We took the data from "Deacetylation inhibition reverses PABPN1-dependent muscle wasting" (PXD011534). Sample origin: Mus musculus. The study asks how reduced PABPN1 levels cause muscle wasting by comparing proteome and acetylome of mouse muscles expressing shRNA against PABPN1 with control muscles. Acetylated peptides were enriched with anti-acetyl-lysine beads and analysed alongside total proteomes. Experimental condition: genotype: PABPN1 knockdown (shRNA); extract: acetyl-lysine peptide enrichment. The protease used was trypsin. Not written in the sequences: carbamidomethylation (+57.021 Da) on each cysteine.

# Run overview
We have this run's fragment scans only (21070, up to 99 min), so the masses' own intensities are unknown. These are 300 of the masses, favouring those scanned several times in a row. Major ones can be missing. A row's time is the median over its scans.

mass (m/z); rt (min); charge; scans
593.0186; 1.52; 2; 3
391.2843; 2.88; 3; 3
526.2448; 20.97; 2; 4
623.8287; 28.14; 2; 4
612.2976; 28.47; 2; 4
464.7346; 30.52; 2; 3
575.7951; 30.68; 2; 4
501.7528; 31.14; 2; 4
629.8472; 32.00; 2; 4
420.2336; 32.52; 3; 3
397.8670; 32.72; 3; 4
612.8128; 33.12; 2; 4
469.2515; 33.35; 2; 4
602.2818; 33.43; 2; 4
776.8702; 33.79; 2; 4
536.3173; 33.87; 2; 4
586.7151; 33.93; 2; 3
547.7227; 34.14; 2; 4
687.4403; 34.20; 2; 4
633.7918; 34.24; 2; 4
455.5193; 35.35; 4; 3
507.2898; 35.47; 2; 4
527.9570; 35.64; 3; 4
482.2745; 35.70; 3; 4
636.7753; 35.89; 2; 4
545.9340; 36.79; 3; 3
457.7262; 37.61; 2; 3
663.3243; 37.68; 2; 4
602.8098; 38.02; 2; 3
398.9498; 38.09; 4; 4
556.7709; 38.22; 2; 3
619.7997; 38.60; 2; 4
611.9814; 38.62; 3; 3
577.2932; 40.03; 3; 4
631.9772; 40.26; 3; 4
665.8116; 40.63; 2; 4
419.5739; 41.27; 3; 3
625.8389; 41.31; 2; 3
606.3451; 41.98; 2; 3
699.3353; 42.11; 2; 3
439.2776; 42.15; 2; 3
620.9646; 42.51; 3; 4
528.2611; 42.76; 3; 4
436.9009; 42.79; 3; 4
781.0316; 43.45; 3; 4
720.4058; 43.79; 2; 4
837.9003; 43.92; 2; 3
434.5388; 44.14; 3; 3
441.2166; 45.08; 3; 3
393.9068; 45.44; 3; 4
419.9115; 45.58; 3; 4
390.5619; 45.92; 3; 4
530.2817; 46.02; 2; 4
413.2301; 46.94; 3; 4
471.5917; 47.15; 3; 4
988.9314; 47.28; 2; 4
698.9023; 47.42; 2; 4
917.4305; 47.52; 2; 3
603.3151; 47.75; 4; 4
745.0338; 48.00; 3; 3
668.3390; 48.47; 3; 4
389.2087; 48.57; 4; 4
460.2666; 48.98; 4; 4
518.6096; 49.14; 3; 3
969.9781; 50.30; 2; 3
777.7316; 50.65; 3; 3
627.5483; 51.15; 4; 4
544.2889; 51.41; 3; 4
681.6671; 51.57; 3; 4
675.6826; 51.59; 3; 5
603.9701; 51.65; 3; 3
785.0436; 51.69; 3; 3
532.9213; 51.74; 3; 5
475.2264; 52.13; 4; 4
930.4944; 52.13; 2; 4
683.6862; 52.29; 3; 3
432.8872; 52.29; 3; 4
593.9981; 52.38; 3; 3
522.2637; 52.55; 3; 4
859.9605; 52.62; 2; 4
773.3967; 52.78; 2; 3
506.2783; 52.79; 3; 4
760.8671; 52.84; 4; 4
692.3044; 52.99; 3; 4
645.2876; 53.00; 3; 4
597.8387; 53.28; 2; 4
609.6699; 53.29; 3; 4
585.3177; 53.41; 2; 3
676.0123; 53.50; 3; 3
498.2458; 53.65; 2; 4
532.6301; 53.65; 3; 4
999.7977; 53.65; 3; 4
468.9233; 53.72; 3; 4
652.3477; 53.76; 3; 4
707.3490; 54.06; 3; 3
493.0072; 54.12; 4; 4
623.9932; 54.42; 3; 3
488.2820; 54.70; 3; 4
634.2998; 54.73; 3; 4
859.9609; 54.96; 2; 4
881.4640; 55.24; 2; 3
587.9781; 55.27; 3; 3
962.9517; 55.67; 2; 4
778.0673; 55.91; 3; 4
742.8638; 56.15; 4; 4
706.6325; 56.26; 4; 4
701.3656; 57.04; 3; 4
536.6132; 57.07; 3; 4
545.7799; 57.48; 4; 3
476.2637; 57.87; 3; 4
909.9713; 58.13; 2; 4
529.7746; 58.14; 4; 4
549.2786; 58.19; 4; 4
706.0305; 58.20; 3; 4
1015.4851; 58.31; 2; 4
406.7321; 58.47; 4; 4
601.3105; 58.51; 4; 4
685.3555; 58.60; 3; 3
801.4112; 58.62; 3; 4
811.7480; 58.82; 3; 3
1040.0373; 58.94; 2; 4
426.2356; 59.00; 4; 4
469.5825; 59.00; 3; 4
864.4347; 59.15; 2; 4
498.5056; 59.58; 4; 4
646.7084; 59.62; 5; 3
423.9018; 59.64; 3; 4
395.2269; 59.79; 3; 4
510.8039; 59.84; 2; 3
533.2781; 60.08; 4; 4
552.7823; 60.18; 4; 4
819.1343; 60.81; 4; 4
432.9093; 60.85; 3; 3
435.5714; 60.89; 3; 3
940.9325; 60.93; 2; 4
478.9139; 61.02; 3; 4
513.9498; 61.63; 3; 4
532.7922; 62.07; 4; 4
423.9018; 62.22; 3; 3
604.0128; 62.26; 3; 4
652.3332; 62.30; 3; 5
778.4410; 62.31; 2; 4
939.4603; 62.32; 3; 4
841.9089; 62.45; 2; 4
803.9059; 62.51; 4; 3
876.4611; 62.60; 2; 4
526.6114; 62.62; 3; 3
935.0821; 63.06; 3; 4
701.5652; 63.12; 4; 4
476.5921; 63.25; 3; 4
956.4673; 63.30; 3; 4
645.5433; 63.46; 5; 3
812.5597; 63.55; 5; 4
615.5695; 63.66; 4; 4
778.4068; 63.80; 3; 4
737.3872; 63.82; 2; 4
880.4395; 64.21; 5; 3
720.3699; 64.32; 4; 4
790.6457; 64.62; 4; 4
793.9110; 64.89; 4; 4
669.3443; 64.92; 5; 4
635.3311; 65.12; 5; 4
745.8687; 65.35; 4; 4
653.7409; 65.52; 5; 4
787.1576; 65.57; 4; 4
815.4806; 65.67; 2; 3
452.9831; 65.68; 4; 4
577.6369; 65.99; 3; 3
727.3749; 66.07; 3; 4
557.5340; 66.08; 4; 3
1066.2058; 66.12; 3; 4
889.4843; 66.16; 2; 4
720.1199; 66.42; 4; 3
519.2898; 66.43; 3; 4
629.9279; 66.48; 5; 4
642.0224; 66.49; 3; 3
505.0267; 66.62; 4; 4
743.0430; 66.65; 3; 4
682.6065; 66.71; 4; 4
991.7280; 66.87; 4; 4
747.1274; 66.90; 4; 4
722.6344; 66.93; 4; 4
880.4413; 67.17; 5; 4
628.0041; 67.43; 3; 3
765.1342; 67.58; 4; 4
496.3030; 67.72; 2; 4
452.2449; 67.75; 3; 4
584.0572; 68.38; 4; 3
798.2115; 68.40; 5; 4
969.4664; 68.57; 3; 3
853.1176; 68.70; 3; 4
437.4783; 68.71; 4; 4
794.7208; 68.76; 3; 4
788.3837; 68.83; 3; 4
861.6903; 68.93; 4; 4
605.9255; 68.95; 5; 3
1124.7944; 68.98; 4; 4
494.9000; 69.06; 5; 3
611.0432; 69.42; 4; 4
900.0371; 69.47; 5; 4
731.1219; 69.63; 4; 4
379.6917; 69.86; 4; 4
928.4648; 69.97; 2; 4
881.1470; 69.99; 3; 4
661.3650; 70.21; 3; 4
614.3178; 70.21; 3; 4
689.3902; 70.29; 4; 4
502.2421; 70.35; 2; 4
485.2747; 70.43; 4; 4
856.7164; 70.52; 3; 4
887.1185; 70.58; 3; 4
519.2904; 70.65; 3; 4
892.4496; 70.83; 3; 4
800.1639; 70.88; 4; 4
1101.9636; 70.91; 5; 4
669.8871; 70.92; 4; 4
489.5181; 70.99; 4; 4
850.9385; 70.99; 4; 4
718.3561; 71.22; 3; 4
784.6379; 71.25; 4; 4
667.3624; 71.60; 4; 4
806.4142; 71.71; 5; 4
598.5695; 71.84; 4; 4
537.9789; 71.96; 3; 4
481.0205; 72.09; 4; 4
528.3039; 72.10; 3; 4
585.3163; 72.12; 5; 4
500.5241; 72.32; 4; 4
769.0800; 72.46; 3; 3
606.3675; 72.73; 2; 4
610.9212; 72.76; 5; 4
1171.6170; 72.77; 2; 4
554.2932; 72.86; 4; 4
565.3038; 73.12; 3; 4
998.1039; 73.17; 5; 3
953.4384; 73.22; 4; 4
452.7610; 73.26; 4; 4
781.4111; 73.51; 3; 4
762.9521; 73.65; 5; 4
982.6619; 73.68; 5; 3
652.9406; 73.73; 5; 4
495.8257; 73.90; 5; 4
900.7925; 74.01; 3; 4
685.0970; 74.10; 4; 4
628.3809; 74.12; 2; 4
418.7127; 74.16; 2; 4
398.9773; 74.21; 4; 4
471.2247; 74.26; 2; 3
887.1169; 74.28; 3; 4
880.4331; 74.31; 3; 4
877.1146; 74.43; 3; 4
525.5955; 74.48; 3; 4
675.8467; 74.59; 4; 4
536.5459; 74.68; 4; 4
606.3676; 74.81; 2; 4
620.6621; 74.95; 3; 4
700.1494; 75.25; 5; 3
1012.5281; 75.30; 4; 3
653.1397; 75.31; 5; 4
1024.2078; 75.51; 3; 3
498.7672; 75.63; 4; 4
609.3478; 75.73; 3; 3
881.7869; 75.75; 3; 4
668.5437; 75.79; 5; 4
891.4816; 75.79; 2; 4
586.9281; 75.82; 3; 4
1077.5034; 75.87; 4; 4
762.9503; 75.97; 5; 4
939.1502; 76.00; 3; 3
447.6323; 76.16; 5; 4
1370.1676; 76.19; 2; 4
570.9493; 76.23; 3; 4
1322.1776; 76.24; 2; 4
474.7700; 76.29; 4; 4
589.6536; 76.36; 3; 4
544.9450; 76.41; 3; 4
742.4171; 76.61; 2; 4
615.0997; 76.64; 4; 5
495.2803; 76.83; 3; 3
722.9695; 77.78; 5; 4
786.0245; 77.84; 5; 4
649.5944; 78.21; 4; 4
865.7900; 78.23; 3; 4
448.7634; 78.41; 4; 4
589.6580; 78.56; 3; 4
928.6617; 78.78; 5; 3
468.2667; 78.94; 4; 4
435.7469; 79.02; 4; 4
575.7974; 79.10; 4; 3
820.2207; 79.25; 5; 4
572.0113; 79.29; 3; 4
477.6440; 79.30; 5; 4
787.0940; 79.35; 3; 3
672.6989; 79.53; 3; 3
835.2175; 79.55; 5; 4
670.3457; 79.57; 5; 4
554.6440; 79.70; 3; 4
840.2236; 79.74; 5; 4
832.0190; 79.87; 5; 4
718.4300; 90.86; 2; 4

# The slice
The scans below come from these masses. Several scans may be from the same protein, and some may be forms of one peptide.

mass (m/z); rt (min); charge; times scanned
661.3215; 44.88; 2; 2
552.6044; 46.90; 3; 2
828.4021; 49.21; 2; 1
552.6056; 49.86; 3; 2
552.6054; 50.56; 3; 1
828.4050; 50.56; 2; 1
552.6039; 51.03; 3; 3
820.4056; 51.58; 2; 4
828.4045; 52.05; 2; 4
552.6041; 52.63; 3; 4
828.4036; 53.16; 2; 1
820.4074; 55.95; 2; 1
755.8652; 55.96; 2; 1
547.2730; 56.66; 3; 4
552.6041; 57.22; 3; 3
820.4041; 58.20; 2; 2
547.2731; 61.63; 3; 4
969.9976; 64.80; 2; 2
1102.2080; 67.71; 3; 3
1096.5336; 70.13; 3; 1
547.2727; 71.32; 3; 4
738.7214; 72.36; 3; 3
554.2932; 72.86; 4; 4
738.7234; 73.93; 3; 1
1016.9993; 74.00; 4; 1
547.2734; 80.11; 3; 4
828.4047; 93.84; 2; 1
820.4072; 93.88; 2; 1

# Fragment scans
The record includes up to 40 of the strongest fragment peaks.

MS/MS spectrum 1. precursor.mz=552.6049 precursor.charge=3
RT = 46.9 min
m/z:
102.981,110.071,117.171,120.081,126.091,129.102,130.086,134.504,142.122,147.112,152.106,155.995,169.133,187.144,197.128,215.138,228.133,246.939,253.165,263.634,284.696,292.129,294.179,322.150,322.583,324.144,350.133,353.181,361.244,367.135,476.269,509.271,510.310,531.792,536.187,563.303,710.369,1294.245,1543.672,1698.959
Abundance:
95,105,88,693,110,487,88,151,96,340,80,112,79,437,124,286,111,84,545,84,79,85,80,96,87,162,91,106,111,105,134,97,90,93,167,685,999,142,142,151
Fragment ions:
- 710.37: b7
- 120.08: immonium F
- 129.10: y1-H2O
- 187.14: a2
- 147.11: y1
- 215.14: b2
- 197.13: b2-H2O
- 228.13: int(GAV)
- 126.09: immonium K(ac)-NH3
- 110.07: immonium H
- 130.09: y1-NH3
- 294.18: y2
Interpretation: LTGAVMHYGNM(+15.99)K(+42.01)FK at M+1
Confidence: very low
Other candidates: LTGAVM(+15.99)HYGNMK(+42.01)FK at M+1 [very low]
The fragments leave the site open.
Protein: Myosin-4 (Myh4, Q5SX39) (or a close relative), if the peptide is right

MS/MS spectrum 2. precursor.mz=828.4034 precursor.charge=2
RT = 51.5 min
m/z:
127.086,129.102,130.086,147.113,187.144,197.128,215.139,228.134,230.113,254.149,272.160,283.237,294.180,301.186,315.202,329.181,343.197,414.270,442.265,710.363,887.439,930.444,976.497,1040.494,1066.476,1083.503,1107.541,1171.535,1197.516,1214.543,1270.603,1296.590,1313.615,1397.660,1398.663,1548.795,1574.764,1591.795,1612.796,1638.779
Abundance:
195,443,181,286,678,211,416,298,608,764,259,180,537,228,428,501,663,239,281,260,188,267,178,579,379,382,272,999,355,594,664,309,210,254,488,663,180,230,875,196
Fragment ions:
- 254.15: b3-H2O
- 187.14: a2
- 343.20: b4
- 230.11: int(TGA)
- 1214.54: y9
- 294.18: y2
- 329.18: int(TGAV)
- 129.10: y1-H2O
- 315.20: a4
- 215.14: b2
- 1083.50: y8
- 1066.48: y8-NH3
- 1197.52: y9-NH3
- 1296.59: y10-NH3
- 228.13: int(GAV)
- 147.11: y1
- 442.27: b5
- 930.44: b9
- 710.36: b7
- 272.16: b3
- 414.27: a5
- 197.13: b2-H2O
- 1313.62: y10
- 130.09: y1-NH3
Interpretation: LTGAVMHYGNM(+15.99)K(+43.01)FK
Confidence: high
Protein: Myosin-4 (Myh4, Q5SX39) (or a close relative)

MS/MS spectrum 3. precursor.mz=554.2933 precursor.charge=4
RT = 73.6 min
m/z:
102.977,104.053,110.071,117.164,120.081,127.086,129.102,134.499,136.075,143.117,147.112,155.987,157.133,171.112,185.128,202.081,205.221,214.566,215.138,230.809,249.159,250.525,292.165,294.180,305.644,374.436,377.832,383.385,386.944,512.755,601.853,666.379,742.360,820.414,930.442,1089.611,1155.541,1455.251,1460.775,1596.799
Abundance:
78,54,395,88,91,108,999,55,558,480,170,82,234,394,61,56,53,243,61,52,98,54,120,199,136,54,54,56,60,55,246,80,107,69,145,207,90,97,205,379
Fragment ions:
- 129.10: y1-H2O
- 136.08: immonium Y
- 143.12: a2
- 110.07: immonium H
- 171.11: b2
- 1596.80: y14
- 157.13: int(AI-CO)
- 294.18: y2
- 147.11: y1
- 742.36: y13^2
- 120.08: immonium F
- 1155.54: y9
- 185.13: int(AI)
- 215.14: int(LT)
- 512.76: y8^2
- 104.05: immonium M
Interpretation: VAIYK(+42.01)LTGAVMHYGNMKFK at M+1
Confidence: high
Protein: Myosin-4 (Myh4, Q5SX39)

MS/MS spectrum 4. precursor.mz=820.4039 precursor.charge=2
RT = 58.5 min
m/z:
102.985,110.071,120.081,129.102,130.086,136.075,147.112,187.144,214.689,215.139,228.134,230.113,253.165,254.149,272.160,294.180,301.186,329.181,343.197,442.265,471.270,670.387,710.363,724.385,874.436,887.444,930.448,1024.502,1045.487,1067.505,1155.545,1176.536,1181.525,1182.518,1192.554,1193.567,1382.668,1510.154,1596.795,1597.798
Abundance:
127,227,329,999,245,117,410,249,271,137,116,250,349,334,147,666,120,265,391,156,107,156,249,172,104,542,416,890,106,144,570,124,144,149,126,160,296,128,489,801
Relative to scan 2, the neutral mass is about 16.00 Da lighter. The peaks in common include scan 2's b2, b3, b4, b5, b7, b9, y1 and y2. Shifted by that mass: that scan's y8 to 1067.51.
Fragment ions:
- 129.10: y1-H2O
- 294.18: y2
- 930.45: b9
- 147.11: y1
- 343.20: b4
- 254.15: b3-H2O
- 120.08: immonium F
- 329.18: int(TGAV)
- 230.11: int(TGA)
- 710.36: b7
- 187.14: a2
- 130.09: y1-NH3
- 110.07: immonium H
- 442.27: b5
- 272.16: b3
- 1067.51: y8
- 215.14: b2
- 136.08: immonium Y
- 228.13: int(GAV)
Interpretation: LTGAVMHYGN(+0.98)MK(+42.01)FK
Confidence: high
Protein: Myosin-4 (Myh4, Q5SX39) (or a close relative)

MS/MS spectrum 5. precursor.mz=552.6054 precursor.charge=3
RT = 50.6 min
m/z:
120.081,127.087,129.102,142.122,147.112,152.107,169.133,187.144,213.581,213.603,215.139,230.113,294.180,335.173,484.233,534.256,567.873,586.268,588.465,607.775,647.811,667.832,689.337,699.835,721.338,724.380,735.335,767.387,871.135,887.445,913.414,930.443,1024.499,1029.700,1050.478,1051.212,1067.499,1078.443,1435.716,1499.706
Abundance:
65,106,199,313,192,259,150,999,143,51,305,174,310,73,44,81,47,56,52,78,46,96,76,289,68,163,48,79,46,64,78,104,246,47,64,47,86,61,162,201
The same neutral mass as scan 2, at another charge. A modification may sit on another residue here, which would move the fragments between the two sites. Recurring here: that scan's b2, y1 and y2.
Fragment ions:
- 187.14: a2
- 294.18: y2
- 215.14: b2
- 129.10: y1-H2O
- 147.11: y1
- 230.11: int(TGA)
- 930.44: y7
- 1067.50: y8
- 534.26: y8^2
- 767.39: y6
- 913.41: y7-NH3
- 607.78: y9^2
- 689.34: y12-CH4SO^2
- 721.34: y12^2
- 120.08: immonium F
- 1050.48: y8-NH3
Interpretation: LTGAVM(+15.99)HYGNMK(+43.01)FK
Confidence: moderate
Protein: Myosin-4 (Myh4, Q5SX39) (or a close relative), if the peptide is right

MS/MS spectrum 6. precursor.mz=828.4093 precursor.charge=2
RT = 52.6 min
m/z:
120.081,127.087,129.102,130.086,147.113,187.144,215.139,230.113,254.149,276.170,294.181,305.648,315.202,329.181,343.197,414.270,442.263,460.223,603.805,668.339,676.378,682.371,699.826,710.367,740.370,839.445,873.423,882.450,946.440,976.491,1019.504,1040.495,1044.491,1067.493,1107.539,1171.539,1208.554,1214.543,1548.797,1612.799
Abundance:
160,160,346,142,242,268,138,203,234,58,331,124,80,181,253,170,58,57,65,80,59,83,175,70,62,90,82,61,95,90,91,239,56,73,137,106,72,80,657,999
Fragment ions:
- 129.10: y1-H2O
- 294.18: y2
- 187.14: a2
- 343.20: b4
- 147.11: y1
- 254.15: b3-H2O
- 230.11: int(TGA)
- 329.18: int(TGAV)
- 414.27: a5
- 120.08: immonium F
- 130.09: y1-NH3
- 215.14: b2
- 682.37: a7
- 873.42: b8
- 315.20: a4
- 710.37: b7
- 276.17: y2-H2O
- 442.26: b5
- 1044.49: b10
Interpretation: LTGAVMHYGNM(+15.99)K(+42.01)FK at M+1
Confidence: high
Other candidates: LTGAVMHYGN(+0.98)M(+15.99)K(+42.01)FK [very low]
The 1 Da shift has two readings: isotope or deamidation.
Protein: Myosin-4 (Myh4, Q5SX39) (or a close relative)

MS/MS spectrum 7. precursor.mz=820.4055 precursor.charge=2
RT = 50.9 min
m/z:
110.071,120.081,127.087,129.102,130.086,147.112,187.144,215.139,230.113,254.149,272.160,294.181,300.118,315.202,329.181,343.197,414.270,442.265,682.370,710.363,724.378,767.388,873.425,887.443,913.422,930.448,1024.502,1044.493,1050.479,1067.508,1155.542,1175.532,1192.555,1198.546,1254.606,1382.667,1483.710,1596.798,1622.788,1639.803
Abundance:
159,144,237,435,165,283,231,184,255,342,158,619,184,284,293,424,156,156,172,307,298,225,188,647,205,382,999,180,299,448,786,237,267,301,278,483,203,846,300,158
Against scan 2, this peptide measures about 16.00 Da lighter. Shared peaks include that scan's b2, b3, b4, b5, b7, b9, y1 and y2. Moved by the same mass: scan 2's y8 to 1067.51, y9 to 1198.55.
Fragment ions:
- 294.18: y2
- 1067.51: y8
- 129.10: y1-H2O
- 343.20: b4
- 930.45: b9
- 254.15: b3-H2O
- 710.36: b7
- 1198.55: y9
- 1050.48: y8-NH3
- 329.18: int(TGAV)
- 315.20: a4
- 147.11: y1
- 230.11: int(TGA)
- 1175.53: b11
- 187.14: a2
- 767.39: y6
- 913.42: y7-NH3
- 873.43: b8
- 215.14: b2
- 1044.49: b10
- 682.37: a7
- 130.09: y1-NH3
- 110.07: immonium H
- 272.16: b3
- 1639.80: prec
- 442.27: b5
- 414.27: a5
- 120.08: immonium F
Interpretation: LTGAVMHYGNMK(+43.01)FK
Confidence: high
Protein: Myosin-4 (Myh4, Q5SX39) (or a close relative)

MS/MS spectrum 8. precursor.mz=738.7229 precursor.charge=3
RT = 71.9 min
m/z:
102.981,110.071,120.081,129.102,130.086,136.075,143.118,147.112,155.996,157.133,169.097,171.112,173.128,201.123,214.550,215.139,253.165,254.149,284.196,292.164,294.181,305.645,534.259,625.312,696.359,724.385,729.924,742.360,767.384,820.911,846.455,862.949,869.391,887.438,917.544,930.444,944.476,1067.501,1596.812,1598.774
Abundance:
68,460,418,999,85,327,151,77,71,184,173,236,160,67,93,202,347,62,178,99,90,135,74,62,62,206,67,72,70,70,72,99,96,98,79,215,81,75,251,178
Fragment ions:
- 129.10: y1-H2O
- 110.07: immonium H
- 120.08: immonium F
- 136.08: immonium Y
- 171.11: b2
- 930.44: y7
- 724.39: b13^2
- 215.14: int(LT)
- 284.20: b3
- 143.12: a2
- 292.16: int(YK)
- 294.18: y2
- 130.09: y1-NH3
- 917.54: b9
- 147.11: y1
- 1067.50: y8
- 534.26: y8^2
- 767.38: y6
Interpretation: VAIYKLTGAVMHYGNMK(+43.01)FK
Confidence: very low
Protein: Myosin-4 (Myh4, Q5SX39), if the peptide is right

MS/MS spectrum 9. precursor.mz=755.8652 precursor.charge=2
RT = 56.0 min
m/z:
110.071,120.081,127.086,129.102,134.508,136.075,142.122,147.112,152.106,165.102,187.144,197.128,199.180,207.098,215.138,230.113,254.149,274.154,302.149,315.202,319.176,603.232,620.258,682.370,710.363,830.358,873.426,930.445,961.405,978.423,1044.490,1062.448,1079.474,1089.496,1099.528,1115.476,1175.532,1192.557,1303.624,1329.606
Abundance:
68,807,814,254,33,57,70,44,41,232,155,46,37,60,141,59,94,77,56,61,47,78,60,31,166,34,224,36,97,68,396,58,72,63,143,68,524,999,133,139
Against scan 4, this peptide measures about 129.08 Da lighter. Recurring here: that scan's b2, b7 and b9.
Fragment ions:
- 120.08: immonium F
- 1175.53: b11
- 1044.49: b10
- 873.43: b8
- 710.36: b7
- 187.14: a2
- 215.14: b2
- 254.15: b3-H2O
- 110.07: immonium H
- 230.11: int(TGA)
- 136.08: immonium Y
- 197.13: b2-H2O
- 930.45: b9
- 682.37: a7
Interpretation: LTGAVMHYGNMK(+42.01)F
Confidence: very high
Protein: Myosin-4 (Myh4, Q5SX39) (or a close relative)

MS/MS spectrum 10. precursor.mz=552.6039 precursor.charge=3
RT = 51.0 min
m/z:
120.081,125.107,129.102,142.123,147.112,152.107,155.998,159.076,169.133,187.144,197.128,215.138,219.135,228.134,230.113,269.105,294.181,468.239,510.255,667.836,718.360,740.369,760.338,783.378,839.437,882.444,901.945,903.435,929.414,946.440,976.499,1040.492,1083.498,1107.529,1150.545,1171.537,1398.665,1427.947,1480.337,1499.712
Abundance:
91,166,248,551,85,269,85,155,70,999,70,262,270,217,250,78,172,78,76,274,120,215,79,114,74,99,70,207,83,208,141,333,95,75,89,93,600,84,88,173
Fragment ions: no assignments
Interpretation: unknown

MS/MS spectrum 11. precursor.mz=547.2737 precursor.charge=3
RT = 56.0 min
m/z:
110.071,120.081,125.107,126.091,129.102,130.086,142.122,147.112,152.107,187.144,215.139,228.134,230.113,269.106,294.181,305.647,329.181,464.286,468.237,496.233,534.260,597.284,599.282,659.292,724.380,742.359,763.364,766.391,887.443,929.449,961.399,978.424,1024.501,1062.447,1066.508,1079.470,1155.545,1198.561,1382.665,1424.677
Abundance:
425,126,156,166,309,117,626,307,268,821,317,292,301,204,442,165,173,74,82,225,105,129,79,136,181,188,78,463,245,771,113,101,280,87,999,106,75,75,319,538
Fragment ions:
- 1066.51: y8
- 187.14: a2
- 929.45: y7
- 1424.68: y12
- 766.39: y6
- 294.18: y2
- 110.07: immonium H
- 215.14: b2
- 129.10: y1-H2O
- 147.11: y1
- 230.11: int(TGA)
- 228.13: int(GAV)
- 269.11: int(MH)
- 329.18: int(TGAV)
- 126.09: immonium K(ac)-NH3
- 120.08: immonium F
- 130.09: y1-NH3
- 599.28: y9^2
- 763.36: y13^2
- 464.29: y3
Interpretation: LTGAVMHYGNMK(+42.01)FK at M+1
Confidence: very high
Protein: Myosin-4 (Myh4, Q5SX39) (or a close relative)

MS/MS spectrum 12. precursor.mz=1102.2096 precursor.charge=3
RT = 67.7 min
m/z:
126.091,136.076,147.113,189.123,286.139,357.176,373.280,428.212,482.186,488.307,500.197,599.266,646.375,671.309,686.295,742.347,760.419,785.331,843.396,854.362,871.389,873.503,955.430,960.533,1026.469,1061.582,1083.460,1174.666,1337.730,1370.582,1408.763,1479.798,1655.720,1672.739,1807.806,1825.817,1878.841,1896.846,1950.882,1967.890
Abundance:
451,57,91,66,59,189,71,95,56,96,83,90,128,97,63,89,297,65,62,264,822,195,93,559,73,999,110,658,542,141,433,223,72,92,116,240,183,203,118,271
Fragment ions:
- 1061.58: y10
- 871.39: b7
- 1174.67: y11
- 960.53: y9
- 1337.73: y12
- 126.09: immonium K(ac)-NH3
- 1408.76: y13
- 760.42: y7
- 1967.89: b18
- 854.36: b7-NH3
- 1825.82: b16
- 1479.80: y14
- 1896.85: b17
- 873.50: y8
- 357.18: int(ADK(+42.01))
- 1878.84: b17-H2O
- 1370.58: b12
- 646.38: y6
- 1807.81: b16-H2O
- 1083.46: b9
- 671.31: b5
- 488.31: y4
- 428.21: int(ADK(+42.01)A)
- 147.11: y1
- 599.27: int(PDGTEV)
- 742.35: b6
- 500.20: int(PDGTE)
- 1655.72: b15
- 373.28: y3
- 843.40: a7
- 286.14: int(DK(+42.01))
- 136.08: immonium Y
Interpretation: QREEQAEPDGTEVADK(+42.01)AAYLTSLNSADLLK
Confidence: very high
Protein: Myosin-4 (Myh4, Q5SX39)

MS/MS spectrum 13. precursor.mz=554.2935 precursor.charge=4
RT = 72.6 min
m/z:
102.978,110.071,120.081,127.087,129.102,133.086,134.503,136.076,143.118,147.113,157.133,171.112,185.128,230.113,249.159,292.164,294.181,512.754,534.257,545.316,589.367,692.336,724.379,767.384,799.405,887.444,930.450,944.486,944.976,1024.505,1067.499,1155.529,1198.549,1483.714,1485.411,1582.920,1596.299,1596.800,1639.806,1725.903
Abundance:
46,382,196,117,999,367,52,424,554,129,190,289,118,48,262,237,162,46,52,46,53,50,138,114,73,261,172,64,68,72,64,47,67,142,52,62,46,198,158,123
Fragment ions: no assignments
Interpretation: none found

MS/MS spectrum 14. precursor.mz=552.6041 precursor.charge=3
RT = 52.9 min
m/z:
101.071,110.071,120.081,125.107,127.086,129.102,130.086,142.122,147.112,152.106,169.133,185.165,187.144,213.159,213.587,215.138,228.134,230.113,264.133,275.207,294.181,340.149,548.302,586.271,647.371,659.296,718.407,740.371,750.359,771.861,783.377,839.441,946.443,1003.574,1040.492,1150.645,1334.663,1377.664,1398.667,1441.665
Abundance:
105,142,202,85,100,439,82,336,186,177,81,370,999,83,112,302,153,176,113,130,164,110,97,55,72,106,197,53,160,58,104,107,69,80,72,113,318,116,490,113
Fragment ions:
- 187.14: a2
- 129.10: y1-H2O
- 215.14: b2
- 120.08: immonium F
- 147.11: y1
- 230.11: int(TGA)
- 294.18: y2
- 228.13: int(GAV)
- 110.07: immonium H
- 1377.66: y12-CH4SO
- 1441.67: y12
- 783.38: y6
- 130.09: y1-NH3
- 946.44: y7
- 771.86: y13^2
Interpretation: LTGAVMHYGNM(+15.99)K(+43.01)FK
Confidence: very low
Protein: Myosin-4 (Myh4, Q5SX39) (or a close relative), if the peptide is right

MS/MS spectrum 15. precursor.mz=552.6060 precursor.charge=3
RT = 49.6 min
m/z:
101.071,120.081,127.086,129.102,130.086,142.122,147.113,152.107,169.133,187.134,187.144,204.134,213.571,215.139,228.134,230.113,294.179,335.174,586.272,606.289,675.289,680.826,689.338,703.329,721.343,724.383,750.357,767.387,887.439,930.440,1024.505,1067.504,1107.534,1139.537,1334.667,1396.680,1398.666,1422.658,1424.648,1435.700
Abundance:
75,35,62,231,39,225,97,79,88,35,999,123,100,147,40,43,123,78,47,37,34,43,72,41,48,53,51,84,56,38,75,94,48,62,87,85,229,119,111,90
Fragment ions: no assignments
Interpretation: no reliable match

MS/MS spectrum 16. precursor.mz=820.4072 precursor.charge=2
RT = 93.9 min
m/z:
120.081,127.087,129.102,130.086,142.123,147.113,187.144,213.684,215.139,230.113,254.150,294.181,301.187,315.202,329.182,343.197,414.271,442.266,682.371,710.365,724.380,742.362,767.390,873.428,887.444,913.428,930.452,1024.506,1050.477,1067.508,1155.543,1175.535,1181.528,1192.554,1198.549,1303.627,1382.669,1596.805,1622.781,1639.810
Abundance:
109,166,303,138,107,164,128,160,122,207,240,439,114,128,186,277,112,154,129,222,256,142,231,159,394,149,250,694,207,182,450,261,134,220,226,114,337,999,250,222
The same precursor as scan 7, but 43 min later. Shared peaks include that scan's b8, b9, b11, y1, y2, y6, y8 and y9.
Fragment ions:
- 294.18: y2
- 129.10: y1-H2O
- 343.20: b4
- 1175.54: b11
- 930.45: b9
- 254.15: b3-H2O
- 767.39: y6
- 1198.55: y9
- 1639.81: prec
- 710.37: b7
- 1050.48: y8-NH3
- 230.11: int(TGA)
- 329.18: int(TGAV)
- 1067.51: y8
- 147.11: y1
- 873.43: b8
- 442.27: b5
- 913.43: y7-NH3
- 130.09: y1-NH3
- 1181.53: y9-NH3
- 682.37: a7
- 315.20: a4
- 187.14: a2
- 215.14: b2
- 414.27: a5
- 120.08: immonium F
Interpretation: LTGAVMHYGNMK(+43.01)FK
Confidence: high
Protein: Myosin-4 (Myh4, Q5SX39) (or a close relative)

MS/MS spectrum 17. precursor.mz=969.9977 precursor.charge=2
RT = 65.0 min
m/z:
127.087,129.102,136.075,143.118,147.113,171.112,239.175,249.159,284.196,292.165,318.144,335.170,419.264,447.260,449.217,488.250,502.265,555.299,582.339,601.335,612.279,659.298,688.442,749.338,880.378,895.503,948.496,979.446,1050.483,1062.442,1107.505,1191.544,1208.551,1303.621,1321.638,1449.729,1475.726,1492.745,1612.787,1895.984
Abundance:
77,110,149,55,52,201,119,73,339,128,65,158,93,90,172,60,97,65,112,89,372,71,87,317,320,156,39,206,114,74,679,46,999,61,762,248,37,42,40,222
Fragment ions:
- 1208.55: y11
- 1321.64: y12
- 1107.51: y10
- 612.28: y5
- 284.20: b3
- 880.38: y7
- 749.34: y6
- 979.45: y8
- 171.11: b2
- 449.22: y4
- 335.17: int(YK(+43.01))
- 136.08: immonium Y
- 1050.48: y9
- 129.10: y1-H2O
- 419.26: a4
- 447.26: b4
- 601.34: b5-NH3
- 1303.62: y12-H2O
- 143.12: a2
- 147.11: y1
- 1492.75: y13
Interpretation: VAIYK(+43.01)LTGAVMHYGNMK
Confidence: high
Protein: Myosin-4 (Myh4, Q5SX39)

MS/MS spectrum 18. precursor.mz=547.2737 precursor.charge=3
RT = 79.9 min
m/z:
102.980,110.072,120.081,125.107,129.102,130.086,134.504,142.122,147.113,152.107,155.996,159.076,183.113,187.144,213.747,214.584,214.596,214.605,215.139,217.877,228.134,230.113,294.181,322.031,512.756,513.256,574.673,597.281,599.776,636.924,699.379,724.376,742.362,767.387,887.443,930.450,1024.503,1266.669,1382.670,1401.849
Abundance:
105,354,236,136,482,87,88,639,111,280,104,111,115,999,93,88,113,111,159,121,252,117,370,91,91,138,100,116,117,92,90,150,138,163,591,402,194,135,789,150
Fragment ions:
- 1382.67: y12
- 887.44: y7
- 129.10: y1-H2O
- 294.18: y2
- 110.07: immonium H
- 228.13: int(GAV)
- 120.08: immonium F
- 1024.50: y8
- 724.38: y6
- 513.26: y8^2+i
- 742.36: y13^2
- 230.11: int(TGA)
- 147.11: y1
- 512.76: y8^2
- 130.09: y1-NH3
Interpretation: (+42.01)-LTGAVMHYGNMKFK at M+1
Confidence: low
Other candidates: LTGAVMHYGN(+0.98)MK(+42.01)FK [very low]
Protein: Myosin-4 (Myh4, Q5SX39) (or a close relative), if the peptide is right

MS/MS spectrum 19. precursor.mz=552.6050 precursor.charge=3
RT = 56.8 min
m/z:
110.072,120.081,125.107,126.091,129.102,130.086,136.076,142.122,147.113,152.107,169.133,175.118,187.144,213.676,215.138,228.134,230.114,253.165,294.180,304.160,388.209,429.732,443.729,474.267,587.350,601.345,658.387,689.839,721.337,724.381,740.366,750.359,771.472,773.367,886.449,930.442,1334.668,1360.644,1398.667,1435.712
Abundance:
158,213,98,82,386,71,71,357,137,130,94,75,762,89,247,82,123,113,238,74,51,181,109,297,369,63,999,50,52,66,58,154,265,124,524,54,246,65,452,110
Fragment ions:
- 187.14: a2
- 129.10: y1-H2O
- 215.14: b2
- 294.18: y2
- 120.08: immonium F
- 110.07: immonium H
- 147.11: y1
- 230.11: int(TGA)
- 228.13: int(GAV)
- 126.09: immonium K(ac)-NH3
- 130.09: y1-NH3
- 136.08: immonium Y
- 930.44: b9
Interpretation: LTGAVMHYGNM(+15.99)K(+42.01)FK at M+1
Confidence: very low
Other candidates: LTGAVM(+15.99)HYGNMK(+42.01)FK at M+1 [very low]; LTGAVMHYGN(+0.98)M(+15.99)K(+42.01)FK [very low]
Protein: Myosin-4 (Myh4, Q5SX39) (or a close relative), if the peptide is right

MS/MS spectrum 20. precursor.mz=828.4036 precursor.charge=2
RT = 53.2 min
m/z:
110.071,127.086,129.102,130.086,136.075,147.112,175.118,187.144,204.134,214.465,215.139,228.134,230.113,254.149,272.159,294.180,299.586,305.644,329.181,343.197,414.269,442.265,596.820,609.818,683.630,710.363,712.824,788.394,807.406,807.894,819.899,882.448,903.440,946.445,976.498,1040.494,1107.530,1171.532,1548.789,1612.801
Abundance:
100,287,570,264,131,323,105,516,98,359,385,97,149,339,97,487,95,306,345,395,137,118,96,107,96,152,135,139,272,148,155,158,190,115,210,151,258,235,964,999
Fragment ions:
- 129.10: y1-H2O
- 187.14: a2
- 294.18: y2
- 343.20: b4
- 215.14: b2
- 329.18: int(TGAV)
- 254.15: b3-H2O
- 147.11: y1
- 130.09: y1-NH3
- 882.45: b9-CH4SO
- 230.11: int(TGA)
- 414.27: a5
- 136.08: immonium Y
- 442.27: b5
- 946.45: b9
- 110.07: immonium H
- 228.13: int(GAV)
- 272.16: b3
Interpretation: LTGAVM(+15.99)HYGNMK(+42.01)FK at M+1
Confidence: low
Other candidates: LTGAVMHYGNM(+15.99)K(+42.01)FK at M+1 [very low]; LTGAVMHYGN(+0.98)M(+15.99)K(+42.01)FK [very low]
Protein: Myosin-4 (Myh4, Q5SX39) (or a close relative)

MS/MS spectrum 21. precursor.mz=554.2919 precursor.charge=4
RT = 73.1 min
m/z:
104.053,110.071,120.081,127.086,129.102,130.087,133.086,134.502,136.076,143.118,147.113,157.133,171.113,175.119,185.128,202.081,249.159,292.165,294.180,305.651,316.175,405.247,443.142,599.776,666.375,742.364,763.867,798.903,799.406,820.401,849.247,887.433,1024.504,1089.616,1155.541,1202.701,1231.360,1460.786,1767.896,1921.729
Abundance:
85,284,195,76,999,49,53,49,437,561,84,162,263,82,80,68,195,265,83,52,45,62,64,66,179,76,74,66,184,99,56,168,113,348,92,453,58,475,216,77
Fragment ions:
- 129.10: y1-H2O
- 143.12: a2
- 136.08: immonium Y
- 110.07: immonium H
- 171.11: b2
- 120.08: immonium F
- 799.41: y14^2+i
- 1024.50: y8
- 1155.54: y9
- 104.05: immonium M
- 147.11: y1
- 294.18: y2
- 742.36: y13^2
- 798.90: y14^2
- 405.25: y3-NH3
- 130.09: y1-NH3
Interpretation: VAIYK(+42.01)LTGAVMHYGNMKFK at M+1
Confidence: high
Protein: Myosin-4 (Myh4, Q5SX39)

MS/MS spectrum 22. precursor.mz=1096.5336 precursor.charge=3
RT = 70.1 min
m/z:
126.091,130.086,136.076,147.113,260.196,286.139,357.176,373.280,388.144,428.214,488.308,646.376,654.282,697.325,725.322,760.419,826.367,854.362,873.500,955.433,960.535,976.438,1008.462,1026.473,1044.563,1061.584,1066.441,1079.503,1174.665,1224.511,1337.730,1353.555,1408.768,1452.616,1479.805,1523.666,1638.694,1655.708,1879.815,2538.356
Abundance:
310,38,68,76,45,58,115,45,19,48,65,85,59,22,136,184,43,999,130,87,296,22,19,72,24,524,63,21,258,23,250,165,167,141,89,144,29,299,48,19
Compared with scan 12, this peptide measures about 17.03 Da lighter. Shared peaks include scan 12's y7, y8, y9, y10, y11, y12, y13 and y14. Shifted by that mass: that scan's b5 to 654.28, b6 to 725.32, b7 to 854.36, b9 to 1066.44, b12 to 1353.56.
Fragment ions:
- 854.36: b7
- 1061.58: y10
- 126.09: immonium K(ac)-NH3
- 960.54: y9
- 1174.67: y11
- 1337.73: y12
- 760.42: y7
- 1408.77: y13
- 1353.56: b12
- 1523.67: b14
- 1452.62: b13
- 725.32: b6
- 873.50: y8
- 357.18: int(ADK(+42.01))
- 1479.81: y14
- 646.38: y6
- 147.11: y1
- 136.08: immonium Y
- 488.31: y4
- 1066.44: b9
- 654.28: b5
- 286.14: int(DK(+42.01))
- 1879.82: b17
- 428.21: int(ADK(+42.01)A)
- 260.20: y2
- 373.28: y3
- 826.37: a7
- 130.09: y1-NH3
- 1638.69: b15
- 1044.56: y10-NH3
- 1224.51: b11
- 697.33: a6
- 388.14: int(NSAD)
Interpretation: (-17.03)-QREEQAEPDGTEVADK(+42.01)AAYLTSLNSADLLK
Confidence: very high
Protein: Myosin-4 (Myh4, Q5SX39)

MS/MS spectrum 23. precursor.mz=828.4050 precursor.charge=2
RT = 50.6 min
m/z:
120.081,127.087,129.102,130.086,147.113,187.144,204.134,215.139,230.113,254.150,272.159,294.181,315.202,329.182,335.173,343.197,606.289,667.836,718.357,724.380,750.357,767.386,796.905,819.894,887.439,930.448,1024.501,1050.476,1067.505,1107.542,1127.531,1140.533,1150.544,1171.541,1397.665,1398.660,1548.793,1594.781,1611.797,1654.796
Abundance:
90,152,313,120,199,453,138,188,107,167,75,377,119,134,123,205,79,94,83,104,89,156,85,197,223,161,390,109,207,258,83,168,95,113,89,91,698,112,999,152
Same precursor as scan 2. A modification may sit on another residue here, which would move the fragments between the two sites. The peaks in common include scan 2's b2, b3, b4, y1 and y2.
Fragment ions:
- 187.14: a2
- 294.18: y2
- 129.10: y1-H2O
- 1067.51: y8
- 343.20: b4
- 147.11: y1
- 819.89: prec-NH3^2
- 215.14: b2
- 254.15: b3-H2O
- 930.45: y7
- 767.39: y6
- 329.18: int(TGAV)
- 130.09: y1-NH3
- 315.20: a4
- 1050.48: y8-NH3
- 230.11: int(TGA)
- 1150.54: y9-CH4SO
- 120.08: immonium F
- 750.36: y6-NH3
- 1127.53: b11-CH4SO
- 272.16: b3
Interpretation: LTGAVM(+15.99)HYGNMK(+43.01)FK
Confidence: moderate
Protein: Myosin-4 (Myh4, Q5SX39) (or a close relative), if the peptide is right

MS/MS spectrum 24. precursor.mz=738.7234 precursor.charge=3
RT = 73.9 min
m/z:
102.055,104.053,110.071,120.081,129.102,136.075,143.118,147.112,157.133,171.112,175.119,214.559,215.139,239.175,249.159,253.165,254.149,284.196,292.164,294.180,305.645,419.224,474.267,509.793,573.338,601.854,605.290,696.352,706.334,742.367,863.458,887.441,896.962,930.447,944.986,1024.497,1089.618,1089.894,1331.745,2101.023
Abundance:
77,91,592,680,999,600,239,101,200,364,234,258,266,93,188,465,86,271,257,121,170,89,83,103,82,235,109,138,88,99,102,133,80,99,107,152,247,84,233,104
Fragment ions:
- 129.10: y1-H2O
- 120.08: immonium F
- 136.08: immonium Y
- 110.07: immonium H
- 171.11: b2
- 284.20: b3
- 143.12: a2
- 1024.50: y8
- 887.44: y7
- 294.18: y2
- 147.11: y1
- 742.37: y13^2
- 104.05: immonium M
Interpretation: VAIYK(+42.01)LTGAVMHYGNMKFK at M+1
Confidence: high
Protein: Myosin-4 (Myh4, Q5SX39)

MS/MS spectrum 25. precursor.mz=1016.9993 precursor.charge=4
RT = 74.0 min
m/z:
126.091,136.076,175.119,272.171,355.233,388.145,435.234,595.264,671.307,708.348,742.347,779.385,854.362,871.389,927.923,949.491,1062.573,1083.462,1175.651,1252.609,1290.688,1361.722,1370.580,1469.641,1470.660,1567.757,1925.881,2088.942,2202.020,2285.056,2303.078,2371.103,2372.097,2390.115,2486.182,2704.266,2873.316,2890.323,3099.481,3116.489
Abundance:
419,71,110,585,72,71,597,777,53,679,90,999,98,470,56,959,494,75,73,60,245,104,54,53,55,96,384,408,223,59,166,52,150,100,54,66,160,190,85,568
Against scan 12, this peptide measures about 760.36 Da heavier. Recurring here: scan 12's b5, b6, b7, b9 and b12.
Fragment ions:
- 779.39: y6
- 949.49: y7
- 595.26: y4
- 708.35: y5
- 435.23: y3
- 272.17: y2
- 3116.49: b29
- 1062.57: y8
- 871.39: b7
- 126.09: immonium K(ac)-NH3
- 2088.94: b19
- 1925.88: b18
- 1290.69: y10
- 2202.02: b20
- 2890.32: b27
- 2303.08: b21
- 2873.32: b27-NH3
- 2372.10: b22-H2O
- 175.12: y1
- 1361.72: y11
- 2390.12: b22
- 854.36: b7-NH3
- 742.35: b6
- 3099.48: b29-NH3
- 1083.46: b9
- 1175.65: y9
- 355.23: int(LK(+42.01)A)
- 136.08: immonium Y
- 388.15: int(NSAD)
- 2704.27: b25
- 2285.06: b21-H2O
- 927.92: b17^2
- 2486.18: b23-NH3
- 1370.58: b12
- 1469.64: b13
- 671.31: b5
Interpretation: QREEQAEPDGTEVADKAAYLTSLNSADLLK(+42.01)ALCYPR
Confidence: very high
Protein: Myosin-4 (Myh4, Q5SX39)

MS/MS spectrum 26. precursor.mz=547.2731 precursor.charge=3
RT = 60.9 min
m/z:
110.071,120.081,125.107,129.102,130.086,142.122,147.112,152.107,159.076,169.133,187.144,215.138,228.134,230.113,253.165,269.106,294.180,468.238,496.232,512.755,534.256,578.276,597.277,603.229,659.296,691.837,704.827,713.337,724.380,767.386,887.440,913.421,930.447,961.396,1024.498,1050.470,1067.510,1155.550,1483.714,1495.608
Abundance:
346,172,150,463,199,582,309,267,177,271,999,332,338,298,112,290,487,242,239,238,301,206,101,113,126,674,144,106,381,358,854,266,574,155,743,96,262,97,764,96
Fragment ions: no assignments
Interpretation: no confident match

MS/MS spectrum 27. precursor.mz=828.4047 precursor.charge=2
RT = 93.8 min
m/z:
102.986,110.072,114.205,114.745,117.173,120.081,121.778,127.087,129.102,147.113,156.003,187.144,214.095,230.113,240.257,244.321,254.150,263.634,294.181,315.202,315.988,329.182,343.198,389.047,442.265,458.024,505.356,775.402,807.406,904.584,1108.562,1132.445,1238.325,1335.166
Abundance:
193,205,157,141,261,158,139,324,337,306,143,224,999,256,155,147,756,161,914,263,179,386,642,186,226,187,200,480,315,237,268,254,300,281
Fragment ions:
- 294.18: y2
- 254.15: b3-H2O
- 343.20: b4
- 329.18: int(TGAV)
- 129.10: y1-H2O
- 147.11: y1
- 315.20: a4
- 230.11: int(TGA)
- 442.27: b5
- 187.14: a2
- 110.07: immonium H
- 120.08: immonium F
Interpretation: LTGAVM(+15.99)HYGNMK(+42.01)FK at M+1
Confidence: low
Other candidates: LTGAVMHYGNM(+15.99)K(+42.01)FK at M+1 [very low]
The fragments leave the site open.
Protein: Myosin-4 (Myh4, Q5SX39) (or a close relative), if the peptide is right

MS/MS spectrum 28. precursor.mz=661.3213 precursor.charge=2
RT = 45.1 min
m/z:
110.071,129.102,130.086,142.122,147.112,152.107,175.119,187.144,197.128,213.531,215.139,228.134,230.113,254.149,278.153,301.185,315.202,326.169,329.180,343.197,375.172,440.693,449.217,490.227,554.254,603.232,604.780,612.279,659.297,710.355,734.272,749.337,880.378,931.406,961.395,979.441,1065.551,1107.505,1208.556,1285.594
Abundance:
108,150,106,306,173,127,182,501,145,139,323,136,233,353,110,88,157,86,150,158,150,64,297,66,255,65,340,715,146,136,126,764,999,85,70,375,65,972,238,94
Compared with scan 7, the neutral mass is about 318.17 Da lighter. The peaks in common include that scan's b2, b4 and y1. Moved by the same mass: scan 7's y6 to 449.22 (y4 here), y8 to 749.34 (y6 here), y9 to 880.38 (y7 here).
Fragment ions:
- 880.38: y7
- 1107.51: y10
- 749.34: y6
- 612.28: y5
- 187.14: a2
- 979.44: y8
- 254.15: b3-H2O
- 604.78: y11^2
- 215.14: b2
- 449.22: y4
- 554.25: y10^2
- 1208.56: y11
- 230.11: int(TGA)
- 147.11: y1
- 343.20: b4
- 315.20: a4
- 329.18: int(TGAV)
- 375.17: y6^2
- 129.10: y1-H2O
- 197.13: b2-H2O
- 228.13: int(GAV)
- 278.15: y2
- 110.07: immonium H
- 130.09: y1-NH3
- 490.23: y8^2
- 440.69: y7^2
Interpretation: LTGAVMHYGNMK
Confidence: very high
Protein: Myosin-4 (Myh4, Q5SX39) (or a close relative)

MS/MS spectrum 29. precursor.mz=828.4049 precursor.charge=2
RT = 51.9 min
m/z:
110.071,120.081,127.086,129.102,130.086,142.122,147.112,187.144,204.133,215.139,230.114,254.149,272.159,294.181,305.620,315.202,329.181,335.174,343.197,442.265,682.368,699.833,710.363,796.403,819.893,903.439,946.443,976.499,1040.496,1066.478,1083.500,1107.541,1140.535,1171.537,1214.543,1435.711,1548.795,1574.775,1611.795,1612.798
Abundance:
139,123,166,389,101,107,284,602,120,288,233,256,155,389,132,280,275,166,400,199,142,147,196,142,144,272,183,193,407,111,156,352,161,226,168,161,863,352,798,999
Same precursor as scan 2 and at about the same time. The peaks in common include scan 2's b3, b4, b5, b7, y1, y2, y8 and y9.
Fragment ions:
- 187.14: a2
- 343.20: b4
- 294.18: y2
- 129.10: y1-H2O
- 215.14: b2
- 147.11: y1
- 315.20: a4
- 329.18: int(TGAV)
- 254.15: b3-H2O
- 230.11: int(TGA)
- 442.27: b5
- 710.36: b7
- 946.44: y7
- 1214.54: y9
- 1083.50: y8
- 272.16: b3
- 819.89: prec-NH3^2
- 796.40: prec-CH4SO^2
- 682.37: a7
- 110.07: immonium H
- 120.08: immonium F
- 1066.48: y8-NH3
- 130.09: y1-NH3
Interpretation: LTGAVMHYGNM(+15.99)K(+43.01)FK
Confidence: moderate
Protein: Myosin-4 (Myh4, Q5SX39) (or a close relative), if the peptide is right

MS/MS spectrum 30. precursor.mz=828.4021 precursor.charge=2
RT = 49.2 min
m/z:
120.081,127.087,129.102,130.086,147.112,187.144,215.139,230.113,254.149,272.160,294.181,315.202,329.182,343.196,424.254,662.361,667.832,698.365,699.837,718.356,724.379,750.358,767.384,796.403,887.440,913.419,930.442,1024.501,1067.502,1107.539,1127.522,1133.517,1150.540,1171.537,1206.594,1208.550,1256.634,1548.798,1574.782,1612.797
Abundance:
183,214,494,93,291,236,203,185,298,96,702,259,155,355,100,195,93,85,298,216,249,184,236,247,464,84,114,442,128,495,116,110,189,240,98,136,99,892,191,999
Fragment ions:
- 294.18: y2
- 129.10: y1-H2O
- 343.20: b4
- 254.15: b3-H2O
- 147.11: y1
- 315.20: a4
- 796.40: prec-CH4SO^2
- 767.38: y6
- 187.14: a2
- 215.14: b2
- 662.36: b7-CH4SO
- 1150.54: y9-CH4SO
- 230.11: int(TGA)
- 750.36: y6-NH3
- 120.08: immonium F
- 329.18: int(TGAV)
- 1067.50: y8
- 1127.52: b11-CH4SO
- 930.44: y7
- 424.25: b5-H2O
- 272.16: b3
- 130.09: y1-NH3
- 913.42: y7-NH3
Interpretation: LTGAVM(+15.99)HYGNMK(+43.01)FK
Confidence: very low
Protein: Myosin-4 (Myh4, Q5SX39) (or a close relative), if the peptide is right

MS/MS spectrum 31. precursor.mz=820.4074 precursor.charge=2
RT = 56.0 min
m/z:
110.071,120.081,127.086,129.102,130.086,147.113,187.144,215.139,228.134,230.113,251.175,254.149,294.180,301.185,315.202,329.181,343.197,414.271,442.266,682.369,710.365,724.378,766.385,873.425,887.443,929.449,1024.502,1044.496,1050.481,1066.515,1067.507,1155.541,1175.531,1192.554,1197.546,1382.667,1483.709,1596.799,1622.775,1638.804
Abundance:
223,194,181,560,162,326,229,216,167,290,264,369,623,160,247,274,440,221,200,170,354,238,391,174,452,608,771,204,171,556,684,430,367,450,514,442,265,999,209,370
Fragment ions:
- 294.18: y2
- 929.45: y7
- 129.10: y1-H2O
- 1066.52: y8
- 1197.55: y9
- 343.20: b4
- 766.39: y6
- 1638.80: prec
- 254.15: b3-H2O
- 1175.53: b11
- 710.37: b7
- 147.11: y1
- 230.11: int(TGA)
- 329.18: int(TGAV)
- 315.20: a4
- 187.14: a2
- 110.07: immonium H
- 414.27: a5
- 215.14: b2
- 1044.50: b10
- 442.27: b5
- 120.08: immonium F
- 873.43: b8
- 682.37: a7
- 228.13: int(GAV)
- 130.09: y1-NH3
Interpretation: LTGAVMHYGNMK(+42.01)FK at M+1
Confidence: very high
Protein: Myosin-4 (Myh4, Q5SX39) (or a close relative)

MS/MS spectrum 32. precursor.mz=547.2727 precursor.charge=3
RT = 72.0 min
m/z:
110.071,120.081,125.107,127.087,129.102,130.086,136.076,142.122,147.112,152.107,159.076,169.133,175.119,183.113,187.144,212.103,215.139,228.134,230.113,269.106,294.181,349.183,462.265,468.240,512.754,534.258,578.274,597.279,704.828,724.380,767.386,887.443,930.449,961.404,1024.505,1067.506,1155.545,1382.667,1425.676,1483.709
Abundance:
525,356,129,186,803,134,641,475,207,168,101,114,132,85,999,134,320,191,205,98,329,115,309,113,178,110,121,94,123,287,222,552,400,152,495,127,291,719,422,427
Fragment ions: no assignments
Interpretation: none found

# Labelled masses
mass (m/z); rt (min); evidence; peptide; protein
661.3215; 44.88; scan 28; LTGAVMHYGNMK; Myh4 (or a close relative)
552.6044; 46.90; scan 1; LTGAVMHYGNM(+15.99)K(+42.01)FK at M+1 (only a guess); Myh4 (or a close relative), if the peptide is right
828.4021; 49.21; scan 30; LTGAVM(+15.99)HYGNMK(+43.01)FK (only a guess); Myh4 (or a close relative), if the peptide is right
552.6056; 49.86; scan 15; not assigned; -
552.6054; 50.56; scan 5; LTGAVM(+15.99)HYGNMK(+43.01)FK (uncertain); Myh4 (or a close relative), if the peptide is right
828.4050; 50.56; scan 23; LTGAVM(+15.99)HYGNMK(+43.01)FK (uncertain); Myh4 (or a close relative), if the peptide is right
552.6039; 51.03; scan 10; not assigned; -
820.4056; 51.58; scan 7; LTGAVMHYGNMK(+43.01)FK; Myh4 (or a close relative)
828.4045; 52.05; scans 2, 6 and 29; LTGAVMHYGNM(+15.99)K(+42.01)FK at M+1; Myh4 (or a close relative)
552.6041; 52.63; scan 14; LTGAVMHYGNM(+15.99)K(+43.01)FK (only a guess); Myh4 (or a close relative), if the peptide is right
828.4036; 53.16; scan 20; LTGAVM(+15.99)HYGNMK(+42.01)FK at M+1 (modification uncertain); Myh4 (or a close relative)
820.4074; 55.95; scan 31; LTGAVMHYGNMK(+42.01)FK at M+1; Myh4 (or a close relative)
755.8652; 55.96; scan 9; LTGAVMHYGNMK(+42.01)F; Myh4 (or a close relative)
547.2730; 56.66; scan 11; LTGAVMHYGNMK(+42.01)FK at M+1; Myh4 (or a close relative)
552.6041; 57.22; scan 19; LTGAVMHYGNM(+15.99)K(+42.01)FK at M+1 (only a guess); Myh4 (or a close relative), if the peptide is right
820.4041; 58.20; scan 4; LTGAVMHYGN(+0.98)MK(+42.01)FK; Myh4 (or a close relative)
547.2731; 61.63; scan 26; not assigned; -
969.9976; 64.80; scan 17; VAIYK(+43.01)LTGAVMHYGNMK; Myh4
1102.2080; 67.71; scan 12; QREEQAEPDGTEVADK(+42.01)AAYLTSLNSADLLK; Myh4
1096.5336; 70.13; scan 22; (-17.03)-QREEQAEPDGTEVADK(+42.01)AAYLTSLNSADLLK; Myh4
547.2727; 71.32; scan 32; not assigned; -
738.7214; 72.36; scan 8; VAIYKLTGAVMHYGNMK(+43.01)FK (only a guess); Myh4, if the peptide is right
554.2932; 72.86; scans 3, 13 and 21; VAIYK(+42.01)LTGAVMHYGNMKFK at M+1; Myh4
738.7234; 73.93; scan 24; VAIYK(+42.01)LTGAVMHYGNMKFK at M+1; Myh4
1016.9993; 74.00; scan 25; QREEQAEPDGTEVADKAAYLTSLNSADLLK(+42.01)ALCYPR; Myh4
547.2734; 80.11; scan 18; (+42.01)-LTGAVMHYGNMKFK at M+1 (only a guess); Myh4 (or a close relative), if the peptide is right
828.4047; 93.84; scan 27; LTGAVM(+15.99)HYGNMK(+42.01)FK at M+1 (uncertain); Myh4 (or a close relative), if the peptide is right
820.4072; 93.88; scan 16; LTGAVMHYGNMK(+43.01)FK; Myh4 (or a close relative)

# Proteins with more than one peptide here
- Scans 2, 3, 4, 6, 7, 9, 11, 12, 16, 17, 20, 21, 22, 24, 25, 28 and 31: 7 peptides of Myosin-4 (Myh4, Q5SX39). These scans cover residues 350-368 and 371-406 of its 1939 residues. 3 of the peptides could also come from a close relative. Scans 1, 5, 8, 14, 18, 19, 23, 27, 29 and 30 may belong here too.